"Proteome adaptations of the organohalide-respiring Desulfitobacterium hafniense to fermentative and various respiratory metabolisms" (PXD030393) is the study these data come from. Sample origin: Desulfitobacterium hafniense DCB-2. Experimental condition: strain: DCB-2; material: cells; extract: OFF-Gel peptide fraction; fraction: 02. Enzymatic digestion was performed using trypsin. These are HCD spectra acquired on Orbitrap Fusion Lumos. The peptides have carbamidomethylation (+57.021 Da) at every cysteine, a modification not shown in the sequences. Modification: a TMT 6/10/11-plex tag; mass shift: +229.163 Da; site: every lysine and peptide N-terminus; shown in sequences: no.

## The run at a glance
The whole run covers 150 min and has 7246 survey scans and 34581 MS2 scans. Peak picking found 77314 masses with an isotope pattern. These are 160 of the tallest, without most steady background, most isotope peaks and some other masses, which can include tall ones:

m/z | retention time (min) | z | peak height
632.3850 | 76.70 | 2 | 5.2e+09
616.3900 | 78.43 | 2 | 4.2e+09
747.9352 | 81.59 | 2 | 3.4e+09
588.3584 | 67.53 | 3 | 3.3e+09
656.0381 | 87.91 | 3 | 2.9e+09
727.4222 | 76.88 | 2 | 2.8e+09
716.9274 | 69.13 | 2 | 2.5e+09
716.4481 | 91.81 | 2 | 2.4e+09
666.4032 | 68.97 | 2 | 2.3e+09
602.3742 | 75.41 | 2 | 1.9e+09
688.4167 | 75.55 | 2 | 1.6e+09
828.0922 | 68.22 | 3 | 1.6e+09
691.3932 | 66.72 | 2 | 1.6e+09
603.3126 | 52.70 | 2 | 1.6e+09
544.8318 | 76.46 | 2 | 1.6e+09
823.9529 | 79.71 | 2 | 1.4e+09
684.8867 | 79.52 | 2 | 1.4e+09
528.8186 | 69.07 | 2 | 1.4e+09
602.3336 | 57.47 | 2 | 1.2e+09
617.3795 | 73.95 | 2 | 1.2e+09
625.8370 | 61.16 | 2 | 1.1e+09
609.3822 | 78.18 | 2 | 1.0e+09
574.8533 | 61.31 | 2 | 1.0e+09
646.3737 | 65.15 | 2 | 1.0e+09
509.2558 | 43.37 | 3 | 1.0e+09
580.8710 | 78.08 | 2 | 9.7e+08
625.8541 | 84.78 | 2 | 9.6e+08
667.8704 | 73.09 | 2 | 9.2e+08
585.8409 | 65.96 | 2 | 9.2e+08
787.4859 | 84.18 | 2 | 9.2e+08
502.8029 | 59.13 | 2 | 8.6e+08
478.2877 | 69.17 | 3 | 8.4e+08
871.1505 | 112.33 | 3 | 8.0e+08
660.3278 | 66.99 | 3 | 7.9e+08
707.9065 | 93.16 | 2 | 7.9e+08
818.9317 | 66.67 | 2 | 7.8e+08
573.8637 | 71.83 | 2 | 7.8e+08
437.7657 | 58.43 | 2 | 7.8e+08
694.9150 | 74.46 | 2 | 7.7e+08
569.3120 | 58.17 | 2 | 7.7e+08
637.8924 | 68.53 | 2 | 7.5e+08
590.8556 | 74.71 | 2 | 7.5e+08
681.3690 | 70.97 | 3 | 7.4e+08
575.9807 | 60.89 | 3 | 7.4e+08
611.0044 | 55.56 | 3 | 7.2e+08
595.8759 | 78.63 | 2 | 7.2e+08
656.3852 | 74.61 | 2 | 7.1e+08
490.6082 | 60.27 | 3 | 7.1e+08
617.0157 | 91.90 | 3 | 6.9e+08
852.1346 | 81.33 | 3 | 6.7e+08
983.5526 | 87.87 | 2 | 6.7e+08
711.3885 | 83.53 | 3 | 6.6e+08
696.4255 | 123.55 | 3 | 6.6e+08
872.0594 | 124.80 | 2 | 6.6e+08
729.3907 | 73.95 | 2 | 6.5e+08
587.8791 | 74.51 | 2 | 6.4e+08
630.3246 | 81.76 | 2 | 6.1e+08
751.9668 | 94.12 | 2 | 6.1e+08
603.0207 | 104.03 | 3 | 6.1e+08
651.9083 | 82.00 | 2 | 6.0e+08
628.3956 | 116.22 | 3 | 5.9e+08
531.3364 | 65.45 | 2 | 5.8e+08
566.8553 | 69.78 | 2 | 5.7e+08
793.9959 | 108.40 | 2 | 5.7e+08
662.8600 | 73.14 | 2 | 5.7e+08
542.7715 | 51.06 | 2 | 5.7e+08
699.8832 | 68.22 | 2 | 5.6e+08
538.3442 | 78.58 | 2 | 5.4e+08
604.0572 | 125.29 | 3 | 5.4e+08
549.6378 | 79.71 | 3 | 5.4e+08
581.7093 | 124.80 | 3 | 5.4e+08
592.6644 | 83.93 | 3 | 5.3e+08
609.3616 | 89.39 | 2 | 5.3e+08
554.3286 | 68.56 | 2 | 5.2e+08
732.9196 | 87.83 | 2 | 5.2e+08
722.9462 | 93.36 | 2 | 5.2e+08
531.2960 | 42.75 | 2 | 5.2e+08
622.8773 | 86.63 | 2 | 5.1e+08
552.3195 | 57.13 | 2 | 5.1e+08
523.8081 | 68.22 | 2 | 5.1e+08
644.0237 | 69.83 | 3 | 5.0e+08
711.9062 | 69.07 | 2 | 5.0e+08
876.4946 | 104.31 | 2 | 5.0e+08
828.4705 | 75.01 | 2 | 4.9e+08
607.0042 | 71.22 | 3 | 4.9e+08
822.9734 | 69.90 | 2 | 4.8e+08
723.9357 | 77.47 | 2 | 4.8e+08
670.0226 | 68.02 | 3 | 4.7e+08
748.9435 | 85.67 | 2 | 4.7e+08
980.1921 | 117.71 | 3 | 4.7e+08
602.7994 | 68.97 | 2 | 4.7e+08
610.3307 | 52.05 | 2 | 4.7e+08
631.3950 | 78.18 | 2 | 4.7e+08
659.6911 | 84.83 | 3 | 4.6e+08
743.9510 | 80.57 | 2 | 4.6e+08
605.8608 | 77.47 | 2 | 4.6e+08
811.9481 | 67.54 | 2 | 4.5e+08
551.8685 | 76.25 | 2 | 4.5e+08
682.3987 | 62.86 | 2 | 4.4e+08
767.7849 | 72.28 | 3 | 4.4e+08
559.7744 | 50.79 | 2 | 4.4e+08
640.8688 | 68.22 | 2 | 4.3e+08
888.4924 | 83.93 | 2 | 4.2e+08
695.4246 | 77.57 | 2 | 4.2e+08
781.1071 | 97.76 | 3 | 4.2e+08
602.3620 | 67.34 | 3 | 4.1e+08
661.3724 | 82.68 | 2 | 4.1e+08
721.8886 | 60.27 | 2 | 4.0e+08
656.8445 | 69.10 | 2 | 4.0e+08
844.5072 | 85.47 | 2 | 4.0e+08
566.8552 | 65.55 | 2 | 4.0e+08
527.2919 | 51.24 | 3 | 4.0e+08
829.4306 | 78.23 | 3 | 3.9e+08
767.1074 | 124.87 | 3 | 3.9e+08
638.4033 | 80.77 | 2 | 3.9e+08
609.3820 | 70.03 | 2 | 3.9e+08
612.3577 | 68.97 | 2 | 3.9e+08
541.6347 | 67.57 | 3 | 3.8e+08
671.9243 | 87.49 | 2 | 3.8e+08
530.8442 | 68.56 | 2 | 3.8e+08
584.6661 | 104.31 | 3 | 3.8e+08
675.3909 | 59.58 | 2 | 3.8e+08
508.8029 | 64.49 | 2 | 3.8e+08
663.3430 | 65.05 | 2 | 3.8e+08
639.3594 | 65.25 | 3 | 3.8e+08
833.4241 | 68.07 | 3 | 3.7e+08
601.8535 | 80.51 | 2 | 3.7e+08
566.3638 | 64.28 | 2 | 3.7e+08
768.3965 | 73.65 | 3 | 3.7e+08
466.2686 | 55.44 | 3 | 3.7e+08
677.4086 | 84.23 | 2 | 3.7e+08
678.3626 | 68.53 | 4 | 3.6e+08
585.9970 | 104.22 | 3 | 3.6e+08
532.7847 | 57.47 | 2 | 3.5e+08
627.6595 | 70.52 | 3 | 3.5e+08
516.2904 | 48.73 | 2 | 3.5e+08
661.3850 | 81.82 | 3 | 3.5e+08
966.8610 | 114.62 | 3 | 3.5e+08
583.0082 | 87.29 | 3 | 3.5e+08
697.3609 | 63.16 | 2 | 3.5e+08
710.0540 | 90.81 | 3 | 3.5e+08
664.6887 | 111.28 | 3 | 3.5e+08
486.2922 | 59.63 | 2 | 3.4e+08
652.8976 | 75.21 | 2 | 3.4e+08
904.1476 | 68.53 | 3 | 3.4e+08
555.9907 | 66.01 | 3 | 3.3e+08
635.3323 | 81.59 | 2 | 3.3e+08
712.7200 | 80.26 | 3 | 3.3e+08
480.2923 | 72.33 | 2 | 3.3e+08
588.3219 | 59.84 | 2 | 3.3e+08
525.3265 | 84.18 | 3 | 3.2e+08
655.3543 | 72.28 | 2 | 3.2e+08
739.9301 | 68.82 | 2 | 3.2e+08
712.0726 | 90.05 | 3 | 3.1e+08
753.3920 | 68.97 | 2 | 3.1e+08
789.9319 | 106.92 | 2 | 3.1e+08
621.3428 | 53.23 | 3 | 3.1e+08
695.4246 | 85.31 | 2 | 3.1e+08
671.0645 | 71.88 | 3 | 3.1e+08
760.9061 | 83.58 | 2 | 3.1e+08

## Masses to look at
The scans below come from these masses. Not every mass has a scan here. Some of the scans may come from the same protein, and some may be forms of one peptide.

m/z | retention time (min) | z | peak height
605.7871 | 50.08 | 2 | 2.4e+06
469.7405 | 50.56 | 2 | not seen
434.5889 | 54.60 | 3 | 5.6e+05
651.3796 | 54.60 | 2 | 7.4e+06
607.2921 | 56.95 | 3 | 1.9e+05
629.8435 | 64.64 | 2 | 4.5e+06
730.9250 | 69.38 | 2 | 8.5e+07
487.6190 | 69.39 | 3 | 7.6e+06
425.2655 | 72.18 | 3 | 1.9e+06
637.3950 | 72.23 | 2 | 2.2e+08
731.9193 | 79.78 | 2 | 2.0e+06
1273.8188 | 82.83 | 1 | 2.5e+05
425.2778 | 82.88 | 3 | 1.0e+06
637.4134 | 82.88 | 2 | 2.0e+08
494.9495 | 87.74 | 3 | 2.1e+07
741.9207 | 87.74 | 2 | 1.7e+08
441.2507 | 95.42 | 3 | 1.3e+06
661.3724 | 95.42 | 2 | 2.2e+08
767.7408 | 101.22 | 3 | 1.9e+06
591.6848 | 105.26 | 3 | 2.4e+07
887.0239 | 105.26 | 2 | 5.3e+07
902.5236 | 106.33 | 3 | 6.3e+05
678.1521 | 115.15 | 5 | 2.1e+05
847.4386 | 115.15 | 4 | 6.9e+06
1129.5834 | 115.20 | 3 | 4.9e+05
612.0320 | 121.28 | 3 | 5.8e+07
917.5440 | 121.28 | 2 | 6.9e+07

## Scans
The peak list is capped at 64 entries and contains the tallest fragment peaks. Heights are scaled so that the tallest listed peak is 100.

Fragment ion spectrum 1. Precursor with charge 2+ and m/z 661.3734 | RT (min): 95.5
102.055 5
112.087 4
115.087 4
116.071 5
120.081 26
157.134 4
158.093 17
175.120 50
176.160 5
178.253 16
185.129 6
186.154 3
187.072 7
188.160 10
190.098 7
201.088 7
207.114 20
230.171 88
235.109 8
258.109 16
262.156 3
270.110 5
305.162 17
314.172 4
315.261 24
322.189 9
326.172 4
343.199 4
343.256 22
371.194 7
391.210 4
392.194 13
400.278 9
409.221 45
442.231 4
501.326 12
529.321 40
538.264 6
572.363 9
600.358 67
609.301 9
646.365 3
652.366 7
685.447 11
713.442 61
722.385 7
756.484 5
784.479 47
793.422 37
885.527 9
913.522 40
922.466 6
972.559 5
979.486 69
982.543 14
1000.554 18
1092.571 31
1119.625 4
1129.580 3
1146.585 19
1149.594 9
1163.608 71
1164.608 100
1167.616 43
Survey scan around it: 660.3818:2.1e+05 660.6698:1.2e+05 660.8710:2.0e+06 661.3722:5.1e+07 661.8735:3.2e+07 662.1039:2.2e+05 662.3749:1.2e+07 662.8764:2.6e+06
Fragment assignments:
  175.12 y1 +R
  322.19 y2 +F
  409.22 y3 +S
  538.26 y4 +E
  609.30 y5 +A
  722.39 y6 +L
  793.42 y7 +A
  922.47 y8 +E
  979.49 y9 +G
  343.26 b1 +L
  400.28 b2 +G
  529.32 b3 +E
  600.36 b4 +A
  713.44 b5 +L
  784.48 b6 +A
  913.52 b7 +E
  1000.55 b8 +S
  158.09 y1-NH3
  305.16 y2-NH3
  391.21 y3-H2O
  392.19 y3-NH3
  982.54 b8-H2O
  315.26 a1
  501.33 a3
  572.36 a4
  685.45 a5
  756.48 a6
  885.53 a7
  972.56 a8
  652.37 precursor-H2O++
  157.13 int. AL-CO
  185.13 int. AL
  187.07 int. GE
  201.09 int. EA
  207.11 int. SF-CO
  235.11 int. SF
  258.11 int. GEA
  314.17 int. EAL
  371.19 int. GEAL
  102.06 immonium E
  112.09 immonium R-NH3
  120.08 immonium F
  230.17 cleaved tag
Putative IDs:
- LGEALAESFR, 99%
Protein: Orotate phosphoribosyltransferase (pyrE, B8FT06)

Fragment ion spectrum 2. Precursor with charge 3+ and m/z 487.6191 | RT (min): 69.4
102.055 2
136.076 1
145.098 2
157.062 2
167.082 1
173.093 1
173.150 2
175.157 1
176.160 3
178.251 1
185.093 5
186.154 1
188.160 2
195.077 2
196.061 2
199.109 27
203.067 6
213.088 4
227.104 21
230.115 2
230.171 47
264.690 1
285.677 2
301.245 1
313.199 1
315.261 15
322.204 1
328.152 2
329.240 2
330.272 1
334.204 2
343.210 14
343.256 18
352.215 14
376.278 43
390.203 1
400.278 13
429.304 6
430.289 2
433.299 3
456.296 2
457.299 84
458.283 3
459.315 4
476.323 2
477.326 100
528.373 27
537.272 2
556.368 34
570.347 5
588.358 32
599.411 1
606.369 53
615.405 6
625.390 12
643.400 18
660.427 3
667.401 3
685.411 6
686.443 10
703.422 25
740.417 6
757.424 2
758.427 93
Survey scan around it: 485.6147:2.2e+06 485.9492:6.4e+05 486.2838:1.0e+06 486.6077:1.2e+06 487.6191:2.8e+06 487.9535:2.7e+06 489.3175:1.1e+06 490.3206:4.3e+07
Fragment assignments:
  376.28 y1 +K
  477.33 y2 +T
  606.37 y3 +E
  703.42 y4 +P
  352.22 y4++
  343.26 b1 +I
  400.28 b2 +G
  457.30 b3 +G
  556.37 b4 +V
  643.40 b5 +S
  758.43 b6 +D
  459.32 y2-H2O
  588.36 y3-H2O
  685.41 y4-H2O
  343.21 y4-H2O++
  625.39 b5-H2O
  740.42 b6-H2O
  315.26 a1
  429.30 a3
  528.37 a4
  615.41 a5
  185.09 int. DP-CO
  199.11 int. PE-CO
  203.07 int. SD
  213.09 int. DP
  227.10 int. PE
  328.15 int. PET
  102.06 immonium E
  230.17 cleaved tag
Putative IDs:
- IGGVSDPETK, 99%
Protein: GMP synthase [glutamine-hydrolyzing] (guaA, B8FNW7)

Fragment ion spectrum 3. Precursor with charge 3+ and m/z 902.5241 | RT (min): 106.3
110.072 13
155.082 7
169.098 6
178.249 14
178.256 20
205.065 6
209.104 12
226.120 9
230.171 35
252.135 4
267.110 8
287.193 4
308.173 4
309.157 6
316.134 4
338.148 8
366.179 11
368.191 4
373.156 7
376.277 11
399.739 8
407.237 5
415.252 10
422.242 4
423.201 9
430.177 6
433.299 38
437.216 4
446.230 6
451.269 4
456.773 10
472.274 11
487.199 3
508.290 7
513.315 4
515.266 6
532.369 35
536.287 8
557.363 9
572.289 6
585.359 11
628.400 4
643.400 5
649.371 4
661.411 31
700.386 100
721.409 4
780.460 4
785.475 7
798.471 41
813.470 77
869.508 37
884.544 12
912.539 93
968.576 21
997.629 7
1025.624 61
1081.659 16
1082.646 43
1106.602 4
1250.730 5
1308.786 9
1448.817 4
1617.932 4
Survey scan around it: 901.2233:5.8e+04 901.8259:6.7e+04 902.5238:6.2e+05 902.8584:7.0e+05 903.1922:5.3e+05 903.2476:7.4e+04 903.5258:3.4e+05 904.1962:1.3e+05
Fragment assignments:
  376.28 y1 +K
  433.30 y2 +G
  532.37 y3 +V
  661.41 y4 +E
  798.47 y5 +H
  399.74 y5++
  869.51 y6 +A
  968.58 y7 +V
  1081.66 y8 +L
  1308.79 y11 +GGI
  287.19 b1 +G
  415.25 b2 +Q
  472.27 b3 +G
  585.36 b4 +I
  700.39 b5 +D
  813.47 b6 +L
  912.54 b7 +V
  1025.62 b8 +I
  1082.65 b9 +G
  1250.73 b11 +PA
  643.40 y4-H2O
  780.46 y5-H2O
  557.36 a4
  785.48 a6
  884.54 a7
  997.63 a8
  155.08 int. GP
  169.10 int. PA
  205.07 int. M[Oxidation]G
  209.10 int. AH
  226.12 int. GPA
  267.11 int. HE
  308.17 int. VAH
  316.13 int. PAM[Oxidation]
  338.15 int. AHE
  366.18 int. HEV
  373.16 int. GPAM[Oxidation]
  423.20 int. HEVG
  430.18 int. PAM[Oxidation]GG
  437.22 int. VAHE
  110.07 immonium H
  230.17 cleaved tag
Putative IDs:
- GQGIDLVIGPAM[Oxidation]GGILVAHEVGK, 99%
Protein: Orotate phosphoribosyltransferase (pyrE, B8FT06)

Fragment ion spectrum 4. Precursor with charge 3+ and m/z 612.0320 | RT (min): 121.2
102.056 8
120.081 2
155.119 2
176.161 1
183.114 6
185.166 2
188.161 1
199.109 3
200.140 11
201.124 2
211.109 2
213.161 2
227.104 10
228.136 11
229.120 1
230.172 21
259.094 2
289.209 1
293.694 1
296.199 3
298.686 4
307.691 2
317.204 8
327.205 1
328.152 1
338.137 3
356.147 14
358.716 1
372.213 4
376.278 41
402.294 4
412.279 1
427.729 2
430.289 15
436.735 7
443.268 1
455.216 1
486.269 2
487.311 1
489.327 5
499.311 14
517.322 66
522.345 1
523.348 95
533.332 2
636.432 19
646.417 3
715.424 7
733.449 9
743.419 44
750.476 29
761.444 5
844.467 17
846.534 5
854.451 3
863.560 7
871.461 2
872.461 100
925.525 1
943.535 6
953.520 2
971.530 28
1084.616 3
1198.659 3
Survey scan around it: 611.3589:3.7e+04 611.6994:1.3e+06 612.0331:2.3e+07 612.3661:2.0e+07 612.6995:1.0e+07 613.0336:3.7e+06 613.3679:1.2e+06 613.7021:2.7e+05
Fragment assignments:
  376.28 y1 +K
  523.35 y2 +F
  636.43 y3 +I
  750.48 y4 +N
  863.56 y5 +L
  317.20 b1 +S
  430.29 b2 +L
  517.32 b3 +S
  743.42 b5 +PE
  872.46 b6 +E
  971.53 b7 +V
  1084.62 b8 +L
  1198.66 b9 +N
  733.45 y4-NH3
  846.53 y5-NH3
  412.28 b2-H2O
  499.31 b3-H2O
  854.45 b6-H2O
  953.52 b7-H2O
  289.21 a1
  402.29 a2
  489.33 a3
  715.42 a5
  844.47 a6
  943.54 a7
  183.11 int. LS-H2O
  185.17 int. VL-CO
  199.11 int. PE-CO
  200.14 int. LN-CO
  201.12 int. LS
  211.11 int. EV-H2O
  213.16 int. VL
  227.10 int. PE
  228.14 int. LN
  229.12 int. EV
  259.09 int. EE
  327.21 int. VLN
  338.14 int. PEE-H2O
  356.15 int. PEE
  455.22 int. PEEV
  102.06 immonium E
  120.08 immonium F
  230.17 cleaved tag
Putative IDs:
- SLSPEEVLNIFK, 99%
Protein: Orotate phosphoribosyltransferase (pyrE, B8FT06)

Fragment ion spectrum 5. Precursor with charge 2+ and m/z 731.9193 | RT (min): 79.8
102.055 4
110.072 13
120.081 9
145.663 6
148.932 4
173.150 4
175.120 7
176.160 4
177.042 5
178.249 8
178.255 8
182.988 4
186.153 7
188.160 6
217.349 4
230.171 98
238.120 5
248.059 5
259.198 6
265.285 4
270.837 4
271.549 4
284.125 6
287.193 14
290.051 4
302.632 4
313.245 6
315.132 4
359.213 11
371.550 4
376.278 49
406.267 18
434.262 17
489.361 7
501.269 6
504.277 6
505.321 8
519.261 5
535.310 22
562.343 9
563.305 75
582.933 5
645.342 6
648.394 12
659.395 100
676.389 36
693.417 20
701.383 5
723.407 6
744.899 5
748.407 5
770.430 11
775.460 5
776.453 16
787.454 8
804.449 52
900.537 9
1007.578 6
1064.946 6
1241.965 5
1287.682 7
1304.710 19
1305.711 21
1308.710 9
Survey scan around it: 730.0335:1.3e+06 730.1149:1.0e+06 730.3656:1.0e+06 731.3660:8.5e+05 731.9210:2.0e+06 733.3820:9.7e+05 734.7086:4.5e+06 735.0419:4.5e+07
Fragment assignments:
  376.28 y1 +K
  505.32 y2 +Q[Deamidated]
  562.34 y3 +G
  659.40 y4 +P
  787.45 y5 +Q
  900.54 y6 +L
  287.19 b1 +G
  434.26 b2 +F
  563.31 b3 +E
  676.39 b4 +L
  804.45 b5 +Q
  770.43 y5-NH3
  259.20 a1
  406.27 a2
  535.31 a3
  648.39 a4
  776.45 a5
  723.41 precursor-NH3++
  284.13 int. PGQ[Deamidated]
  102.06 immonium E
  120.08 immonium F
  230.17 cleaved tag
Putative IDs:
- GFELQPGQ[Deamidated]K, 99%
Protein: Orotate phosphoribosyltransferase (pyrE, B8FT06)

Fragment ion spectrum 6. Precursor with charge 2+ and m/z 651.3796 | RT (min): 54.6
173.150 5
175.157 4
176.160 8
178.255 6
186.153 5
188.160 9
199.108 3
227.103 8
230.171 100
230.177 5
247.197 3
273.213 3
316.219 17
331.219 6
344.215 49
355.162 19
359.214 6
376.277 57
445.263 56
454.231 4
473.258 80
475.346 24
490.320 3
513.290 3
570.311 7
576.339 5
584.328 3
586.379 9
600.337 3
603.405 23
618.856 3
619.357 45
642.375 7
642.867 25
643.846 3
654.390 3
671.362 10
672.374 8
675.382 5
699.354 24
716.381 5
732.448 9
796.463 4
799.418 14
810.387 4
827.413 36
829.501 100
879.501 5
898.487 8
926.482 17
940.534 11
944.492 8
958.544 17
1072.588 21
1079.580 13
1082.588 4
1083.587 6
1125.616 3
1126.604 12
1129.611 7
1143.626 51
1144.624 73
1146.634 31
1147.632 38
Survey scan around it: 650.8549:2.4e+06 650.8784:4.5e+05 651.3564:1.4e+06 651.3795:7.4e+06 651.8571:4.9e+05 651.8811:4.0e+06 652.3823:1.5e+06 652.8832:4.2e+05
Fragment assignments:
  376.28 y1 +K
  475.35 y2 +V
  603.41 y3 +Q
  732.45 y4 +E
  829.50 y5 +P
  958.54 y6 +E
  344.22 b1 +N
  473.26 b2 +E
  570.31 b3 +P
  699.35 b4 +E
  827.41 b5 +Q
  926.48 b6 +V
  586.38 y3-NH3
  940.53 y6-H2O
  810.39 b5-NH3
  316.22 a1
  445.26 a2
  671.36 a4
  799.42 a5
  898.49 a6
  642.38 precursor-H2O++
  642.87 precursor-NH3++
  199.11 int. EP-CO
  227.10 int. EP
  355.16 int. PEQ
  454.23 int. PEQV
  230.17 cleaved tag
Putative IDs:
- NEPEQVK, 99%
Protein: GMP synthase [glutamine-hydrolyzing] (guaA, B8FNW7)

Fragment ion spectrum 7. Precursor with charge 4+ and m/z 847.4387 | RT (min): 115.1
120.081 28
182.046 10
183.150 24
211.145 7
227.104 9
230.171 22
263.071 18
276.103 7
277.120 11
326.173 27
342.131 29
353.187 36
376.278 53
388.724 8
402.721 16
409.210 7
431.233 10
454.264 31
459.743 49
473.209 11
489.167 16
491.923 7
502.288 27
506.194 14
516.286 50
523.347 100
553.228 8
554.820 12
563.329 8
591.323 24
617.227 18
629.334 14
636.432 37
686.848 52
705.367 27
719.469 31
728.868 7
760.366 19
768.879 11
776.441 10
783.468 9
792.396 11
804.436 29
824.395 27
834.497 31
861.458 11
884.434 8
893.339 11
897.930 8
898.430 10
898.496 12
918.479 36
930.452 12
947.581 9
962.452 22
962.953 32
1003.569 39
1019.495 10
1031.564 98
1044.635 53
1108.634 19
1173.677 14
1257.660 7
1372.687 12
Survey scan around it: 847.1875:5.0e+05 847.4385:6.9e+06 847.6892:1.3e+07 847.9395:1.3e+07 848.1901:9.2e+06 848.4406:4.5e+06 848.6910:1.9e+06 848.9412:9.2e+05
Fragment assignments:
  376.28 y1 +K
  523.35 y2 +F
  636.43 y3 +L
  783.47 y4 +M[Oxidation]
  898.50 y5 +D
  1108.63 y7 +PL
  554.82 y7++
  454.26 b2 +SH
  591.32 b3 +H
  705.37 b4 +N
  353.19 b4++
  804.44 b5 +V
  402.72 b5++
  861.46 b6 +G
  431.23 b6++
  918.48 b7 +G
  459.74 b7++
  1031.56 b8 +L
  516.29 b8++
  1257.66 b10 +PE
  629.33 b10++
  1372.69 b11 +D
  686.85 b11++
  760.37 b12++ +M[Oxidation]
  824.40 b13++ +Q
  897.93 b14++ +F
  962.45 b15++ +E
  719.47 y4-CH4SO
  834.50 y5-CH4SO
  947.58 y6-CH4SO
  1044.64 y7-CH4SO
  1173.68 y8-CH4SO
  563.33 a3
  776.44 a5
  1003.57 a8
  183.15 int. LP-CO
  211.15 int. LP
  227.10 int. PE
  263.07 int. DM[Oxidation]
  276.10 int. M[Oxidation]Q
  277.12 int. FE
  326.17 int. PLD
  342.13 int. PED
  473.21 int. PLDM[Oxidation]
  489.17 int. PEDM[Oxidation]
  617.23 int. PEDM[Oxidation]Q
  120.08 immonium F
  230.17 cleaved tag
  898.43 b14++ isotope
  962.95 b15++ isotope
Putative IDs:
- SHHNVGGLPEDM[Oxidation]QFELIEPLDM[Oxidation]LFK, 99%
Protein: GMP synthase [glutamine-hydrolyzing] (guaA, B8FNW7)

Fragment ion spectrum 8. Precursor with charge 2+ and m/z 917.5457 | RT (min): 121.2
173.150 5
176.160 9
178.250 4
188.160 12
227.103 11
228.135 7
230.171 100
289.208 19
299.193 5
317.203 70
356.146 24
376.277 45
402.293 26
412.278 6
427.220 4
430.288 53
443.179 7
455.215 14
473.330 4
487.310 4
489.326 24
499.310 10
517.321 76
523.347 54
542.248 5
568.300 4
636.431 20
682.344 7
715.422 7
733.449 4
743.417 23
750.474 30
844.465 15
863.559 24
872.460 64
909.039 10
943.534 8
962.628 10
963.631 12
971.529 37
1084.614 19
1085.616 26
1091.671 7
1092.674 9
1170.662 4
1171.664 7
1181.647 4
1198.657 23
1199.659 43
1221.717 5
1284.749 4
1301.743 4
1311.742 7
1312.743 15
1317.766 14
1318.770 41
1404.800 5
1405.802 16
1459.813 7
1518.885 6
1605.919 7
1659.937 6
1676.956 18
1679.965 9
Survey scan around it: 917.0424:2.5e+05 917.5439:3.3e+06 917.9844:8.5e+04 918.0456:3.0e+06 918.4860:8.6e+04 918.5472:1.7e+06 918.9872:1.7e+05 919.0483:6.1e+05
The same neutral mass as scan 4, in a different charge state and at about the same time. Recurring here: scan 4's b7, b8, b9, y1, y2, y3, y4 and y5.
Fragment assignments:
  376.28 y1 +K
  523.35 y2 +F
  636.43 y3 +I
  750.47 y4 +N
  863.56 y5 +L
  962.63 y6 +V
  1091.67 y7 +E
  1317.77 y9 +PE
  1404.80 y10 +S
  317.20 b1 +S
  430.29 b2 +L
  517.32 b3 +S
  743.42 b5 +PE
  872.46 b6 +E
  971.53 b7 +V
  1084.61 b8 +L
  1198.66 b9 +N
  1311.74 b10 +I
  733.45 y4-NH3
  412.28 b2-H2O
  499.31 b3-H2O
  289.21 a1
  402.29 a2
  489.33 a3
  715.42 a5
  844.47 a6
  943.53 a7
  1170.66 a9
  227.10 int. PE
  228.14 int. LN
  356.15 int. PEE
  427.22 int. LSPE
  443.18 int. SPEE
  455.22 int. PEEV
  568.30 int. PEEVL
  682.34 int. PEEVLN
  230.17 cleaved tag
  1092.67 y7 isotope
Putative IDs:
- SLSPEEVLNIFK, 99%
Protein: Orotate phosphoribosyltransferase (pyrE, B8FT06)

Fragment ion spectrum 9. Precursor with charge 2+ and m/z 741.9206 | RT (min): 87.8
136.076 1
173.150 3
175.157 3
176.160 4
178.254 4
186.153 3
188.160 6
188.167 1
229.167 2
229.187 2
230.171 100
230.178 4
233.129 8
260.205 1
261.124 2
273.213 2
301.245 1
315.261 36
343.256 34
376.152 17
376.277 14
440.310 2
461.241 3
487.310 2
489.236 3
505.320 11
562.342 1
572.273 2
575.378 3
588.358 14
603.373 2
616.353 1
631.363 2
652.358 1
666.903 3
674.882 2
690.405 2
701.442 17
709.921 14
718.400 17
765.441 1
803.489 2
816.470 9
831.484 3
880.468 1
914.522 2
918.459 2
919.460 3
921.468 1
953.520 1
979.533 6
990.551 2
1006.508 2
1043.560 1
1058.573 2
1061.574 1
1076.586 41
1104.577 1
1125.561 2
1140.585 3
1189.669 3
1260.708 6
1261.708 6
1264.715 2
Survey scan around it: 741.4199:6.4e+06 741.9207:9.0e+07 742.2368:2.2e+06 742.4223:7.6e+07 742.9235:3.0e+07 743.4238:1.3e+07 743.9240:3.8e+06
Fragment assignments:
  376.28 y1 +K
  505.32 y2 +E
  652.36 y3 +M[Oxidation]
  765.44 y4 +L
  880.47 y5 +D
  1140.59 y7 +PY
  343.26 b1 +L
  440.31 b2 +P
  603.37 b3 +Y
  718.40 b4 +D
  831.48 b5 +L
  487.31 y2-H2O
  588.36 y3-CH4SO
  701.44 y4-CH4SO
  816.47 y5-CH4SO
  979.53 y6-CH4SO
  1076.59 y7-CH4SO
  914.52 b6-CH4SO
  1043.56 b7-CH4SO
  315.26 a1
  575.38 a3
  690.41 a4
  803.49 a5
  709.92 precursor-CH4SO++
  376.15 int. PYD
  489.24 int. PYDL
  136.08 immonium Y
  230.17 cleaved tag
Putative IDs:
- LPYDLM[Oxidation]EK, 99%
Protein: GMP synthase [glutamine-hydrolyzing] (guaA, B8FNW7)

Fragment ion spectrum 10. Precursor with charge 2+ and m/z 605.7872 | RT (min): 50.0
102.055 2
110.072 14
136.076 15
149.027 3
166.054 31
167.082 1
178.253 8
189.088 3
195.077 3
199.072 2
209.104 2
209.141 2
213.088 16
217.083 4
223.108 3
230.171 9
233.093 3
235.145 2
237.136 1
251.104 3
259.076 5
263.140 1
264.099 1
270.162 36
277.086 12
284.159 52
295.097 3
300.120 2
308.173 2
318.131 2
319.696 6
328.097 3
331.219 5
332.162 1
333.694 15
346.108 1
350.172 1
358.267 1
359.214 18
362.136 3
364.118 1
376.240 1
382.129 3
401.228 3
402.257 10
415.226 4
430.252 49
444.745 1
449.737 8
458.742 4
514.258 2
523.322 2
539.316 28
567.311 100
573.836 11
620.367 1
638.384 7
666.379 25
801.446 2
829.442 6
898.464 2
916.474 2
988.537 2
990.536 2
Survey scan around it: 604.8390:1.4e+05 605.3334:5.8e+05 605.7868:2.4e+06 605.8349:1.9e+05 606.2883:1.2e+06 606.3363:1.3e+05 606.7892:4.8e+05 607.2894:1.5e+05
Fragment assignments:
  166.05 y1 +M[Oxidation]
  295.10 y2 +E
  382.13 y3 +S
  359.21 b1 +E
  430.25 b2 +A
  567.31 b3 +H
  666.38 b4 +V
  333.69 b4++
  829.44 b5 +Y
  415.23 b5++
  916.47 b6 +S
  458.74 b6++
  277.09 y2-H2O
  318.13 y3-CH4SO
  364.12 y3-H2O
  898.46 b6-H2O
  449.74 b6-H2O++
  514.26 b7-H2O++
  331.22 a1
  402.26 a2
  539.32 a3
  638.38 a4
  801.45 a5
  189.09 int. SE-CO
  199.07 int. SE-H2O
  209.10 int. AH
  209.14 int. HV-CO
  217.08 int. SE
  223.11 int. YS-CO
  233.09 int. YS-H2O
  235.15 int. VY-CO
  237.14 int. HV
  251.10 int. YS
  263.14 int. VY
  308.17 int. AHV
  332.16 int. VYS-H2O
  350.17 int. VYS
  102.06 immonium E
  110.07 immonium H
  136.08 immonium Y
  230.17 cleaved tag
Putative IDs:
- EAHVYSEM[Oxidation], 99%
Protein: GMP synthase [glutamine-hydrolyzing] (guaA, B8FNW7)

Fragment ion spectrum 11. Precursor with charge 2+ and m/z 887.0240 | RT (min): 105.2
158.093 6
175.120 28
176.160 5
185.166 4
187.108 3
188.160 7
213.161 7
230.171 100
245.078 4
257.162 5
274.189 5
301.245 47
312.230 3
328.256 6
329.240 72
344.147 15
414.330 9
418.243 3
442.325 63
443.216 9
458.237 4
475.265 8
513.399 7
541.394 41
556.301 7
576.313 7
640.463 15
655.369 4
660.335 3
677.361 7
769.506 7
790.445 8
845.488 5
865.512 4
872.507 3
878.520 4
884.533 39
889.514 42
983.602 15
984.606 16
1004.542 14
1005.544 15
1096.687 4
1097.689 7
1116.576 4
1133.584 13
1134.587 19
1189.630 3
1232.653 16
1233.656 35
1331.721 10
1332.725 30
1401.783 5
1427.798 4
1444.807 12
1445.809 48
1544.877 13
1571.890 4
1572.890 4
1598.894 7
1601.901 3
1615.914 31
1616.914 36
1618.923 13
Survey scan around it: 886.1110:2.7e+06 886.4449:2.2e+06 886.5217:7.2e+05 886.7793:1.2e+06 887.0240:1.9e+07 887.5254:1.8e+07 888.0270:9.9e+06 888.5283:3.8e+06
Fragment assignments:
  175.12 y1 +R
  274.19 y2 +V
  418.24 y4 +GS
  475.27 y5 +G
  576.31 y6 +T
  677.36 y7 +T
  790.45 y8 +I
  889.51 y9 +V
  1004.54 y10 +D
  1133.58 y11 +E
  1232.65 y12 +V
  1331.72 y13 +V
  1444.81 y14 +L
  329.24 b1 +V
  442.33 b2 +L
  541.39 b3 +V
  640.46 b4 +V
  769.51 b5 +E
  884.53 b6 +D
  983.60 b7 +V
  1096.69 b8 +I
  158.09 y1-NH3
  257.16 y2-NH3
  458.24 y5-NH3
  660.34 y7-NH3
  301.25 a1
  414.33 a2
  513.40 a3
  185.17 int. LV-CO
  187.11 int. SV
  213.16 int. LV
  245.08 int. ED
  312.23 int. LVV
  344.15 int. VED
  443.22 int. VVED
  230.17 cleaved tag
  984.61 b7 isotope
  1005.54 y10 isotope
Putative IDs:
- VLVVEDVITTGGSVR, 99%
Protein: Orotate phosphoribosyltransferase (pyrE, B8FT06)

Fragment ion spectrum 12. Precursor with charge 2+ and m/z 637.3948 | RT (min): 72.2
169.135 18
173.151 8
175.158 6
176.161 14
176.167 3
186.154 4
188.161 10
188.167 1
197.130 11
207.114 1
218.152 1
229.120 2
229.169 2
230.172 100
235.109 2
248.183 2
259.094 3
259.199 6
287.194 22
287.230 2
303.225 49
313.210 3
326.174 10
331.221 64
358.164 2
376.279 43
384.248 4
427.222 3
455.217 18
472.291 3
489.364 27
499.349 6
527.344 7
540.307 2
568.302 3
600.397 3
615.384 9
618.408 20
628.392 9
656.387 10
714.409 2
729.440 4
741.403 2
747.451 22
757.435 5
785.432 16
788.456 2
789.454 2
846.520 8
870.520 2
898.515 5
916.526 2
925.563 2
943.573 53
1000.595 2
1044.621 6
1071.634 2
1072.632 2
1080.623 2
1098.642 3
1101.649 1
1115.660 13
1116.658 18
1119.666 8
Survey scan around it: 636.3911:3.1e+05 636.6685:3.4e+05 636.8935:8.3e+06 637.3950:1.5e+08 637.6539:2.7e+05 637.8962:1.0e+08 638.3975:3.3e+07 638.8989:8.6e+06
Fragment assignments:
  376.28 y1 +K
  489.36 y2 +I
  618.41 y3 +E
  747.45 y4 +E
  846.52 y5 +V
  943.57 y6 +P
  472.29 y6++
  331.22 b1 +T
  527.34 b3 +PV
  656.39 b4 +E
  785.43 b5 +E
  898.52 b6 +I
  600.40 y3-H2O
  729.44 y4-H2O
  925.56 y6-H2O
  303.23 a1
  499.35 a3
  757.44 a5
  870.52 a6
  628.39 precursor-H2O++
  169.14 int. PV-CO
  197.13 int. PV
  229.12 int. VE
  259.09 int. EE
  326.17 int. PVE
  358.16 int. VEE
  455.22 int. PVEE
  568.30 int. PVEEI
  230.17 cleaved tag
Putative IDs:
- TPVEEIK, 99%
Protein: GMP synthase [glutamine-hydrolyzing] (guaA, B8FNW7)

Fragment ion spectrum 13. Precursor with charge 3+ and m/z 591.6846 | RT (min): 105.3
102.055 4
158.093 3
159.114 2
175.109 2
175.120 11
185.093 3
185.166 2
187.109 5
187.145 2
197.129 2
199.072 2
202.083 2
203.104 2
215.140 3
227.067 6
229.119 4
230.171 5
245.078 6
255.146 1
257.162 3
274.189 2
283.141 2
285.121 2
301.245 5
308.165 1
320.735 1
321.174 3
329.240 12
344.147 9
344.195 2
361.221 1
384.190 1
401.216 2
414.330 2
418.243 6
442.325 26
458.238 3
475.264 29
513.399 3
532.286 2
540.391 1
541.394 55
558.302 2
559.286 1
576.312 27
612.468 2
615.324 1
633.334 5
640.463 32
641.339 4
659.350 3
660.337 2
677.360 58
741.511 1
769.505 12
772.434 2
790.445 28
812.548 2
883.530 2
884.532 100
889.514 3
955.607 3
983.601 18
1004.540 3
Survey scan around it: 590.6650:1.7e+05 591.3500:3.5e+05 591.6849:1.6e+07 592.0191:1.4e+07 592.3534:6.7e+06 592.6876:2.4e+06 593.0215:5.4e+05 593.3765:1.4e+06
The same neutral mass as scan 11, in a different charge state and at about the same time. Recurring here: scan 11's y2, y4, y5, y6, y7, y8, y9 and y10.
Fragment assignments:
  175.12 y1 +R
  274.19 y2 +V
  361.22 y3 +S
  418.24 y4 +G
  475.26 y5 +G
  576.31 y6 +T
  677.36 y7 +T
  790.45 y8 +I
  889.51 y9 +V
  1004.54 y10 +D
  329.24 b1 +V
  442.33 b2 +L
  541.39 b3 +V
  640.46 b4 +V
  769.51 b5 +E
  884.53 b6 +D
  983.60 b7 +V
  158.09 y1-NH3
  257.16 y2-NH3
  344.20 y3-NH3
  401.22 y4-NH3
  458.24 y5-NH3
  558.30 y6-H2O
  559.29 y6-NH3
  659.35 y7-H2O
  660.34 y7-NH3
  772.43 y8-H2O
  301.25 a1
  414.33 a2
  513.40 a3
  612.47 a4
  741.51 a5
  955.61 a7
  159.11 int. SV-CO
  175.11 int. TT-CO
  185.09 int. TT-H2O
  187.11 int. SV
  187.15 int. IT-CO
  197.13 int. IT-H2O
  202.08 int. GGS
  203.10 int. TT
  215.14 int. IT
  227.07 int. ED-H2O
  229.12 int. VE
  245.08 int. ED
  344.15 int. VED
  102.06 immonium E
  230.17 cleaved tag
Putative IDs:
- VLVVEDVITTGGSVR, 99%
Protein: Orotate phosphoribosyltransferase (pyrE, B8FT06)

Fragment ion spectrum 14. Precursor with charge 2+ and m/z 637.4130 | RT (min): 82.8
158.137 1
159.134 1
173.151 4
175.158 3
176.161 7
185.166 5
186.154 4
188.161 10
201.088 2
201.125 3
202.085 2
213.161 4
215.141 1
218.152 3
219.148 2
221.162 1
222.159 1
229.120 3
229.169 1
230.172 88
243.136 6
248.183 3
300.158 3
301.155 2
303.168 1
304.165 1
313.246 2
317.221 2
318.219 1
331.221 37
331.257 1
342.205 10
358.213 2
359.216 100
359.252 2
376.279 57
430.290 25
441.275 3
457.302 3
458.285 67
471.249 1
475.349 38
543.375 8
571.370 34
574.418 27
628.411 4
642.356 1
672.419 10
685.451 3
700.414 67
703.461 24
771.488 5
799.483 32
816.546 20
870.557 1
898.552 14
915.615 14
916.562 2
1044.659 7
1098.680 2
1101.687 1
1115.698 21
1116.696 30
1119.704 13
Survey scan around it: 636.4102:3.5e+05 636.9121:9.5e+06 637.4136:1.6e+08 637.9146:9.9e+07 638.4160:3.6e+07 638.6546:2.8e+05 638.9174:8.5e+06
Fragment assignments:
  376.28 y1 +K
  475.35 y2 +V
  574.42 y3 +V
  703.46 y4 +E
  816.55 y5 +I
  915.62 y6 +V
  359.22 b1 +E
  458.29 b2 +V
  571.37 b3 +I
  700.41 b4 +E
  799.48 b5 +V
  898.55 b6 +V
  359.25 y1-NH3
  685.45 y4-H2O
  331.22 a1
  430.29 a2
  543.38 a3
  672.42 a4
  771.49 a5
  870.56 a6
  628.41 precursor-H2O++
  185.17 int. VI-CO
  201.13 int. EV-CO
  213.16 int. VI
  215.14 int. IE-CO
  229.12 int. EV
  243.14 int. IE
  342.21 int. VIE
  441.28 int. VIEV
  230.17 cleaved tag
Putative IDs:
- EVIEVVK, 99%
Protein: Orotate phosphoribosyltransferase (pyrE, B8FT06)

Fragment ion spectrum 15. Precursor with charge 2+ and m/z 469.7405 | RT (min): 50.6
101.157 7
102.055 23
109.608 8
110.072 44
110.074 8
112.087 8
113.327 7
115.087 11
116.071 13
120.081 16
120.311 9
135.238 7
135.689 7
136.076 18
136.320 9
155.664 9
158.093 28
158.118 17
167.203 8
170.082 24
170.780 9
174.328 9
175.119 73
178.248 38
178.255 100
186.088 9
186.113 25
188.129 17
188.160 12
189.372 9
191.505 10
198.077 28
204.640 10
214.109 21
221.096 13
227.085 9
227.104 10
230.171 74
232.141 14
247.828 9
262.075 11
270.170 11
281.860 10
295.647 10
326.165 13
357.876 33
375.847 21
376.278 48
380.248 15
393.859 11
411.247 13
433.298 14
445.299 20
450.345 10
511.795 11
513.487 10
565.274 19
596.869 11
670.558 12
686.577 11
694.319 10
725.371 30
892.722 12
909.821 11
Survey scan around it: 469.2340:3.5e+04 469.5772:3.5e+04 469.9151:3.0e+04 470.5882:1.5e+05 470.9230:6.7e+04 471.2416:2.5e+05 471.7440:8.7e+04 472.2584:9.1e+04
Fragment assignments: nothing assigned
Putative IDs: unassigned

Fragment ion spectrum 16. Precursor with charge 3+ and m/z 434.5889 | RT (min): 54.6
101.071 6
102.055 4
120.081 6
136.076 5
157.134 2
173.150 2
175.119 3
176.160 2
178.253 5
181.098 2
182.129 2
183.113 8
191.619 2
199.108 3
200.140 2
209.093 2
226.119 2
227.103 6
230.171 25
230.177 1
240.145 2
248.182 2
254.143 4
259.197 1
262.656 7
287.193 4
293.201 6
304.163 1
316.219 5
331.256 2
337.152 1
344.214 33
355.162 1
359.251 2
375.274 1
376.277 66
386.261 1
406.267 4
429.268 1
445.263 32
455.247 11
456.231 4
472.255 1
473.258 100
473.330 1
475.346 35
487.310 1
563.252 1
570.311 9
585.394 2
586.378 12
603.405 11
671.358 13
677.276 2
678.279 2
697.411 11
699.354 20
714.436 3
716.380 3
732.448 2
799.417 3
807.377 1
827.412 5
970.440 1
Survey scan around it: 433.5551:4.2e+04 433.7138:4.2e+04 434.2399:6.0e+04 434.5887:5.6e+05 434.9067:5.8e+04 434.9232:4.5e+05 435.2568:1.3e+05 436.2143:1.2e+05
Same neutral mass as scan 6, at another charge and at about the same time. Shared peaks include scan 6's b2, b3, b4, b5, y1, y2, y3 and y4.
Fragment assignments:
  376.28 y1 +K
  475.35 y2 +V
  603.41 y3 +Q
  732.45 y4 +E
  344.21 b1 +N
  473.26 b2 +E
  570.31 b3 +P
  699.35 b4 +E
  827.41 b5 +Q
  359.25 y1-NH3
  585.39 y3-H2O
  586.38 y3-NH3
  714.44 y4-H2O
  455.25 b2-H2O
  456.23 b2-NH3
  316.22 a1
  445.26 a2
  671.36 a4
  799.42 a5
  199.11 int. EP-CO
  209.09 int. EP-H2O
  227.10 int. EP
  337.15 int. PEQ-H2O
  355.16 int. PEQ
  101.07 immonium Q
  102.06 immonium E
  230.17 cleaved tag
Putative IDs:
- NEPEQVK, 99%
Protein: GMP synthase [glutamine-hydrolyzing] (guaA, B8FNW7)

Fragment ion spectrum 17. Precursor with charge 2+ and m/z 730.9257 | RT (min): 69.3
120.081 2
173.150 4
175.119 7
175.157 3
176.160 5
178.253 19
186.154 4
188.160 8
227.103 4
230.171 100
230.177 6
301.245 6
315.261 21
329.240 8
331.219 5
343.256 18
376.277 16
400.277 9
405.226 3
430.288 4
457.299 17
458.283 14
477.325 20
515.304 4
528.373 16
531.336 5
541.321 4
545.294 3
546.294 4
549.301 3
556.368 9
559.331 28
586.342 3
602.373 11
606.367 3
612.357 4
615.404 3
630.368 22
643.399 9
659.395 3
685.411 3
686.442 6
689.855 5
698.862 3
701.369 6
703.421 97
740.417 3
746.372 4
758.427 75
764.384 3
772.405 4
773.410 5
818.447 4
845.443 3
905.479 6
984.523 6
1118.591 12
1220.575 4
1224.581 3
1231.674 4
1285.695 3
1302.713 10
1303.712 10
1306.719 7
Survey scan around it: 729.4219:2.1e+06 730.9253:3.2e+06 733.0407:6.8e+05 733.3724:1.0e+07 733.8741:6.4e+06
Same neutral mass as scan 2, in a different charge state and at about the same time. Shared peaks include scan 2's b3, b4, b5, b6, y1, y2, y3 and y4.
Fragment assignments:
  376.28 y1 +K
  477.33 y2 +T
  606.37 y3 +E
  703.42 y4 +P
  818.45 y5 +D
  905.48 y6 +S
  1118.59 y9 +GGV
  343.26 b1 +I
  400.28 b2 +G
  457.30 b3 +G
  556.37 b4 +V
  643.40 b5 +S
  758.43 b6 +D
  984.52 b8 +PE
  685.41 y4-H2O
  740.42 b6-H2O
  315.26 a1
  528.37 a4
  615.40 a5
  227.10 int. PE
  230.17 cleaved tag
Putative IDs:
- IGGVSDPETK, 99%
Protein: GMP synthase [glutamine-hydrolyzing] (guaA, B8FNW7)

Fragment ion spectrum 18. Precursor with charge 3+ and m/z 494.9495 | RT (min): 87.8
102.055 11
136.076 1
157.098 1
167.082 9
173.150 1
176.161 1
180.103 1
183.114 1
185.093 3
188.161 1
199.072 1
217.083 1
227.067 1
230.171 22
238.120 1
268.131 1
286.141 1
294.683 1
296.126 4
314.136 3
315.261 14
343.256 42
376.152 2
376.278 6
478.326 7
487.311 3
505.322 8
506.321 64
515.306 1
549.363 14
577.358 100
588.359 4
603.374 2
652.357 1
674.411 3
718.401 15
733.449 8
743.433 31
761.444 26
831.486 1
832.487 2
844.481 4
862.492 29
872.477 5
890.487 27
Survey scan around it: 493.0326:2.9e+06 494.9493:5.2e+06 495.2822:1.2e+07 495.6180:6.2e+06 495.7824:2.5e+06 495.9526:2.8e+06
Same neutral mass as scan 9, in a different charge state and at about the same time. The peaks in common include scan 9's b1, b3, b4, b5, y1, y2 and y3.
Fragment assignments:
  376.28 y1 +K
  505.32 y2 +E
  652.36 y3 +M[Oxidation]
  343.26 b1 +L
  603.37 b3 +PY
  718.40 b4 +D
  831.49 b5 +L
  487.31 y2-H2O
  588.36 y3-CH4SO
  315.26 a1
  102.06 immonium E
  136.08 immonium Y
  230.17 cleaved tag
Putative IDs:
- LPYDLM[Oxidation]EK, 98%
Protein: GMP synthase [glutamine-hydrolyzing] (guaA, B8FNW7)

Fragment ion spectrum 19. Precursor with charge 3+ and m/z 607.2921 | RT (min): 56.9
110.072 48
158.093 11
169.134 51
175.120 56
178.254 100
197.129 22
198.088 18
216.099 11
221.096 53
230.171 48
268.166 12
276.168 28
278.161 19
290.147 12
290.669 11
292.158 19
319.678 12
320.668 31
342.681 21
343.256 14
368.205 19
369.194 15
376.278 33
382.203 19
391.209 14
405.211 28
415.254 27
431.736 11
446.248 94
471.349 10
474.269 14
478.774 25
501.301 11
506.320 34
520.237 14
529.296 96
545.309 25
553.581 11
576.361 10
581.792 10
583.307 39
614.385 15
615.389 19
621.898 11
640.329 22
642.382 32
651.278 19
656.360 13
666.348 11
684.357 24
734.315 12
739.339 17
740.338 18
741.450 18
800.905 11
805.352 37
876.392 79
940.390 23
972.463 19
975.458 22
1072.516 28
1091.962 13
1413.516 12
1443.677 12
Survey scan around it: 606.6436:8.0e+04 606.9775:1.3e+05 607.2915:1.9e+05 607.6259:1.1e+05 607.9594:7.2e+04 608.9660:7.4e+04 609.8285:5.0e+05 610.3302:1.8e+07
Fragment assignments:
  175.12 y1 +R
  276.17 y2 +T
  405.21 y3 +E
  520.24 y4 +D
  651.28 y5 +M
  940.39 y8 +AAM[Oxidation]
  446.25 b2 +TD
  583.31 b3 +H
  292.16 b3++
  684.36 b4 +T
  342.68 b4++
  391.21 b5++ +P
  158.09 y1-NH3
  734.32 y6-CH4SO
  805.35 y7-CH4SO
  876.39 y8-CH4SO
  975.46 y9-CH4SO
  1072.52 y10-CH4SO
  666.35 b4-H2O
  382.20 b5-H2O++
  431.74 b6-H2O++
  656.36 a4
  268.17 int. PVA
  110.07 immonium H
  230.17 cleaved tag
Putative IDs:
- TDHTPVAAM[Oxidation]MDETR, 95%
Protein: GMP synthase [glutamine-hydrolyzing] (guaA, B8FNW7)

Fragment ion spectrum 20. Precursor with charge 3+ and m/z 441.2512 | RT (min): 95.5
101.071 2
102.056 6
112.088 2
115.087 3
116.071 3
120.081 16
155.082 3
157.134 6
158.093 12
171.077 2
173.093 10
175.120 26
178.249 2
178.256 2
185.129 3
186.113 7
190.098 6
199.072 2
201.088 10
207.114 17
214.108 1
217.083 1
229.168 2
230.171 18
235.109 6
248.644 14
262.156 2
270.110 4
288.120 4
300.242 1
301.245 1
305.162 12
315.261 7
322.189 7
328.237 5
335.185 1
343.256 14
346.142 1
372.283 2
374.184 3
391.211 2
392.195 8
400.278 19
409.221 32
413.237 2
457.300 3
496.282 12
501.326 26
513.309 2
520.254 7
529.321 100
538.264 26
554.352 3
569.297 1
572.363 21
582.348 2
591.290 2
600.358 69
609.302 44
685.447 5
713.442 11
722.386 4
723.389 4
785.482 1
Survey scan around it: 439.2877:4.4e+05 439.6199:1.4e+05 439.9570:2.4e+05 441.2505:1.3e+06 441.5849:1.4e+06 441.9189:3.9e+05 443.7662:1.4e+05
Same neutral mass as scan 1, in a different charge state and at about the same time. Shared peaks include that scan's b4, b5, y1, y2, y3, y4, y5 and y6.
Fragment assignments:
  175.12 y1 +R
  322.19 y2 +F
  409.22 y3 +S
  538.26 y4 +E
  609.30 y5 +A
  722.39 y6 +L
  343.26 b1 +L
  400.28 b2 +G
  529.32 b3 +E
  600.36 b4 +A
  713.44 b5 +L
  158.09 y1-NH3
  305.16 y2-NH3
  391.21 y3-H2O
  392.20 y3-NH3
  520.25 y4-H2O
  591.29 y5-H2O
  582.35 b4-H2O
  315.26 a1
  372.28 a2
  501.33 a3
  572.36 a4
  685.45 a5
  157.13 int. AL-CO
  173.09 int. EA-CO
  185.13 int. AL
  199.07 int. ES-H2O
  201.09 int. EA
  207.11 int. SF-CO
  217.08 int. ES
  235.11 int. SF
  270.11 int. AES-H2O
  288.12 int. AES
  102.06 immonium E
  112.09 immonium R-NH3
  120.08 immonium F
  230.17 cleaved tag
Putative IDs:
- LGEALAESFR, 99%
Protein: Orotate phosphoribosyltransferase (pyrE, B8FT06)

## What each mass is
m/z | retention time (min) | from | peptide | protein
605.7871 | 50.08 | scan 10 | EAHVYSEM[Oxidation] | guaA
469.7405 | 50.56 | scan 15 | unlabelled | -
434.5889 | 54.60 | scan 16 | NEPEQVK | guaA
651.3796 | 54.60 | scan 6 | NEPEQVK | guaA
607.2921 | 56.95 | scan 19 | TDHTPVAAM[Oxidation]MDETR | guaA
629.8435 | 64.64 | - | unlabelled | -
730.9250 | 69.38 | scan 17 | IGGVSDPETK | guaA
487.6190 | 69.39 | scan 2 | IGGVSDPETK | guaA
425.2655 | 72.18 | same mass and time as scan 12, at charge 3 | TPVEEIK | guaA
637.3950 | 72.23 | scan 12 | TPVEEIK | guaA
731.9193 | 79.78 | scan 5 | GFELQPGQ[Deamidated]K | pyrE
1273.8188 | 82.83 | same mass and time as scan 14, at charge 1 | EVIEVVK | pyrE
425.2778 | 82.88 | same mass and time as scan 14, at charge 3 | EVIEVVK | pyrE
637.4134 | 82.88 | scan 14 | EVIEVVK | pyrE
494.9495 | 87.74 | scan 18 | LPYDLM[Oxidation]EK | guaA
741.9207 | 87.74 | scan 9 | LPYDLM[Oxidation]EK | guaA
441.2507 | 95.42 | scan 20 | LGEALAESFR | pyrE
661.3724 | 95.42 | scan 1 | LGEALAESFR | pyrE
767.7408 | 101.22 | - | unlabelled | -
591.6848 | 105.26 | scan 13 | VLVVEDVITTGGSVR | pyrE
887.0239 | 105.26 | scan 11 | VLVVEDVITTGGSVR | pyrE
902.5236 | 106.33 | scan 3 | GQGIDLVIGPAM[Oxidation]GGILVAHEVGK | pyrE
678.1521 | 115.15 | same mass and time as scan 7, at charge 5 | SHHNVGGLPEDM[Oxidation]QFELIEPLDM[Oxidation]LFK | guaA
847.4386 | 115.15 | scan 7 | SHHNVGGLPEDM[Oxidation]QFELIEPLDM[Oxidation]LFK | guaA
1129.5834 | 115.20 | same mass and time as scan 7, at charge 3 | SHHNVGGLPEDM[Oxidation]QFELIEPLDM[Oxidation]LFK | guaA
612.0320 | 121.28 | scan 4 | SLSPEEVLNIFK | pyrE
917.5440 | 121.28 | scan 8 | SLSPEEVLNIFK | pyrE

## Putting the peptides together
- Scans 1, 3, 4, 5, 8, 11, 13, 14 and 20: 6 peptides of Orotate phosphoribosyltransferase (pyrE, B8FT06). These scans cover residues 7-18, 55-87 and 108-138 of its 201 residues.
- Scans 2, 6, 7, 9, 10, 12, 16, 17, 18 and 19: 7 peptides of GMP synthase [glutamine-hydrolyzing] (guaA, B8FNW7). These scans cover residues 25-32, 37-43, 148-161, 256-262, 286-295, 342-366 and 473-480 of its 510 residues.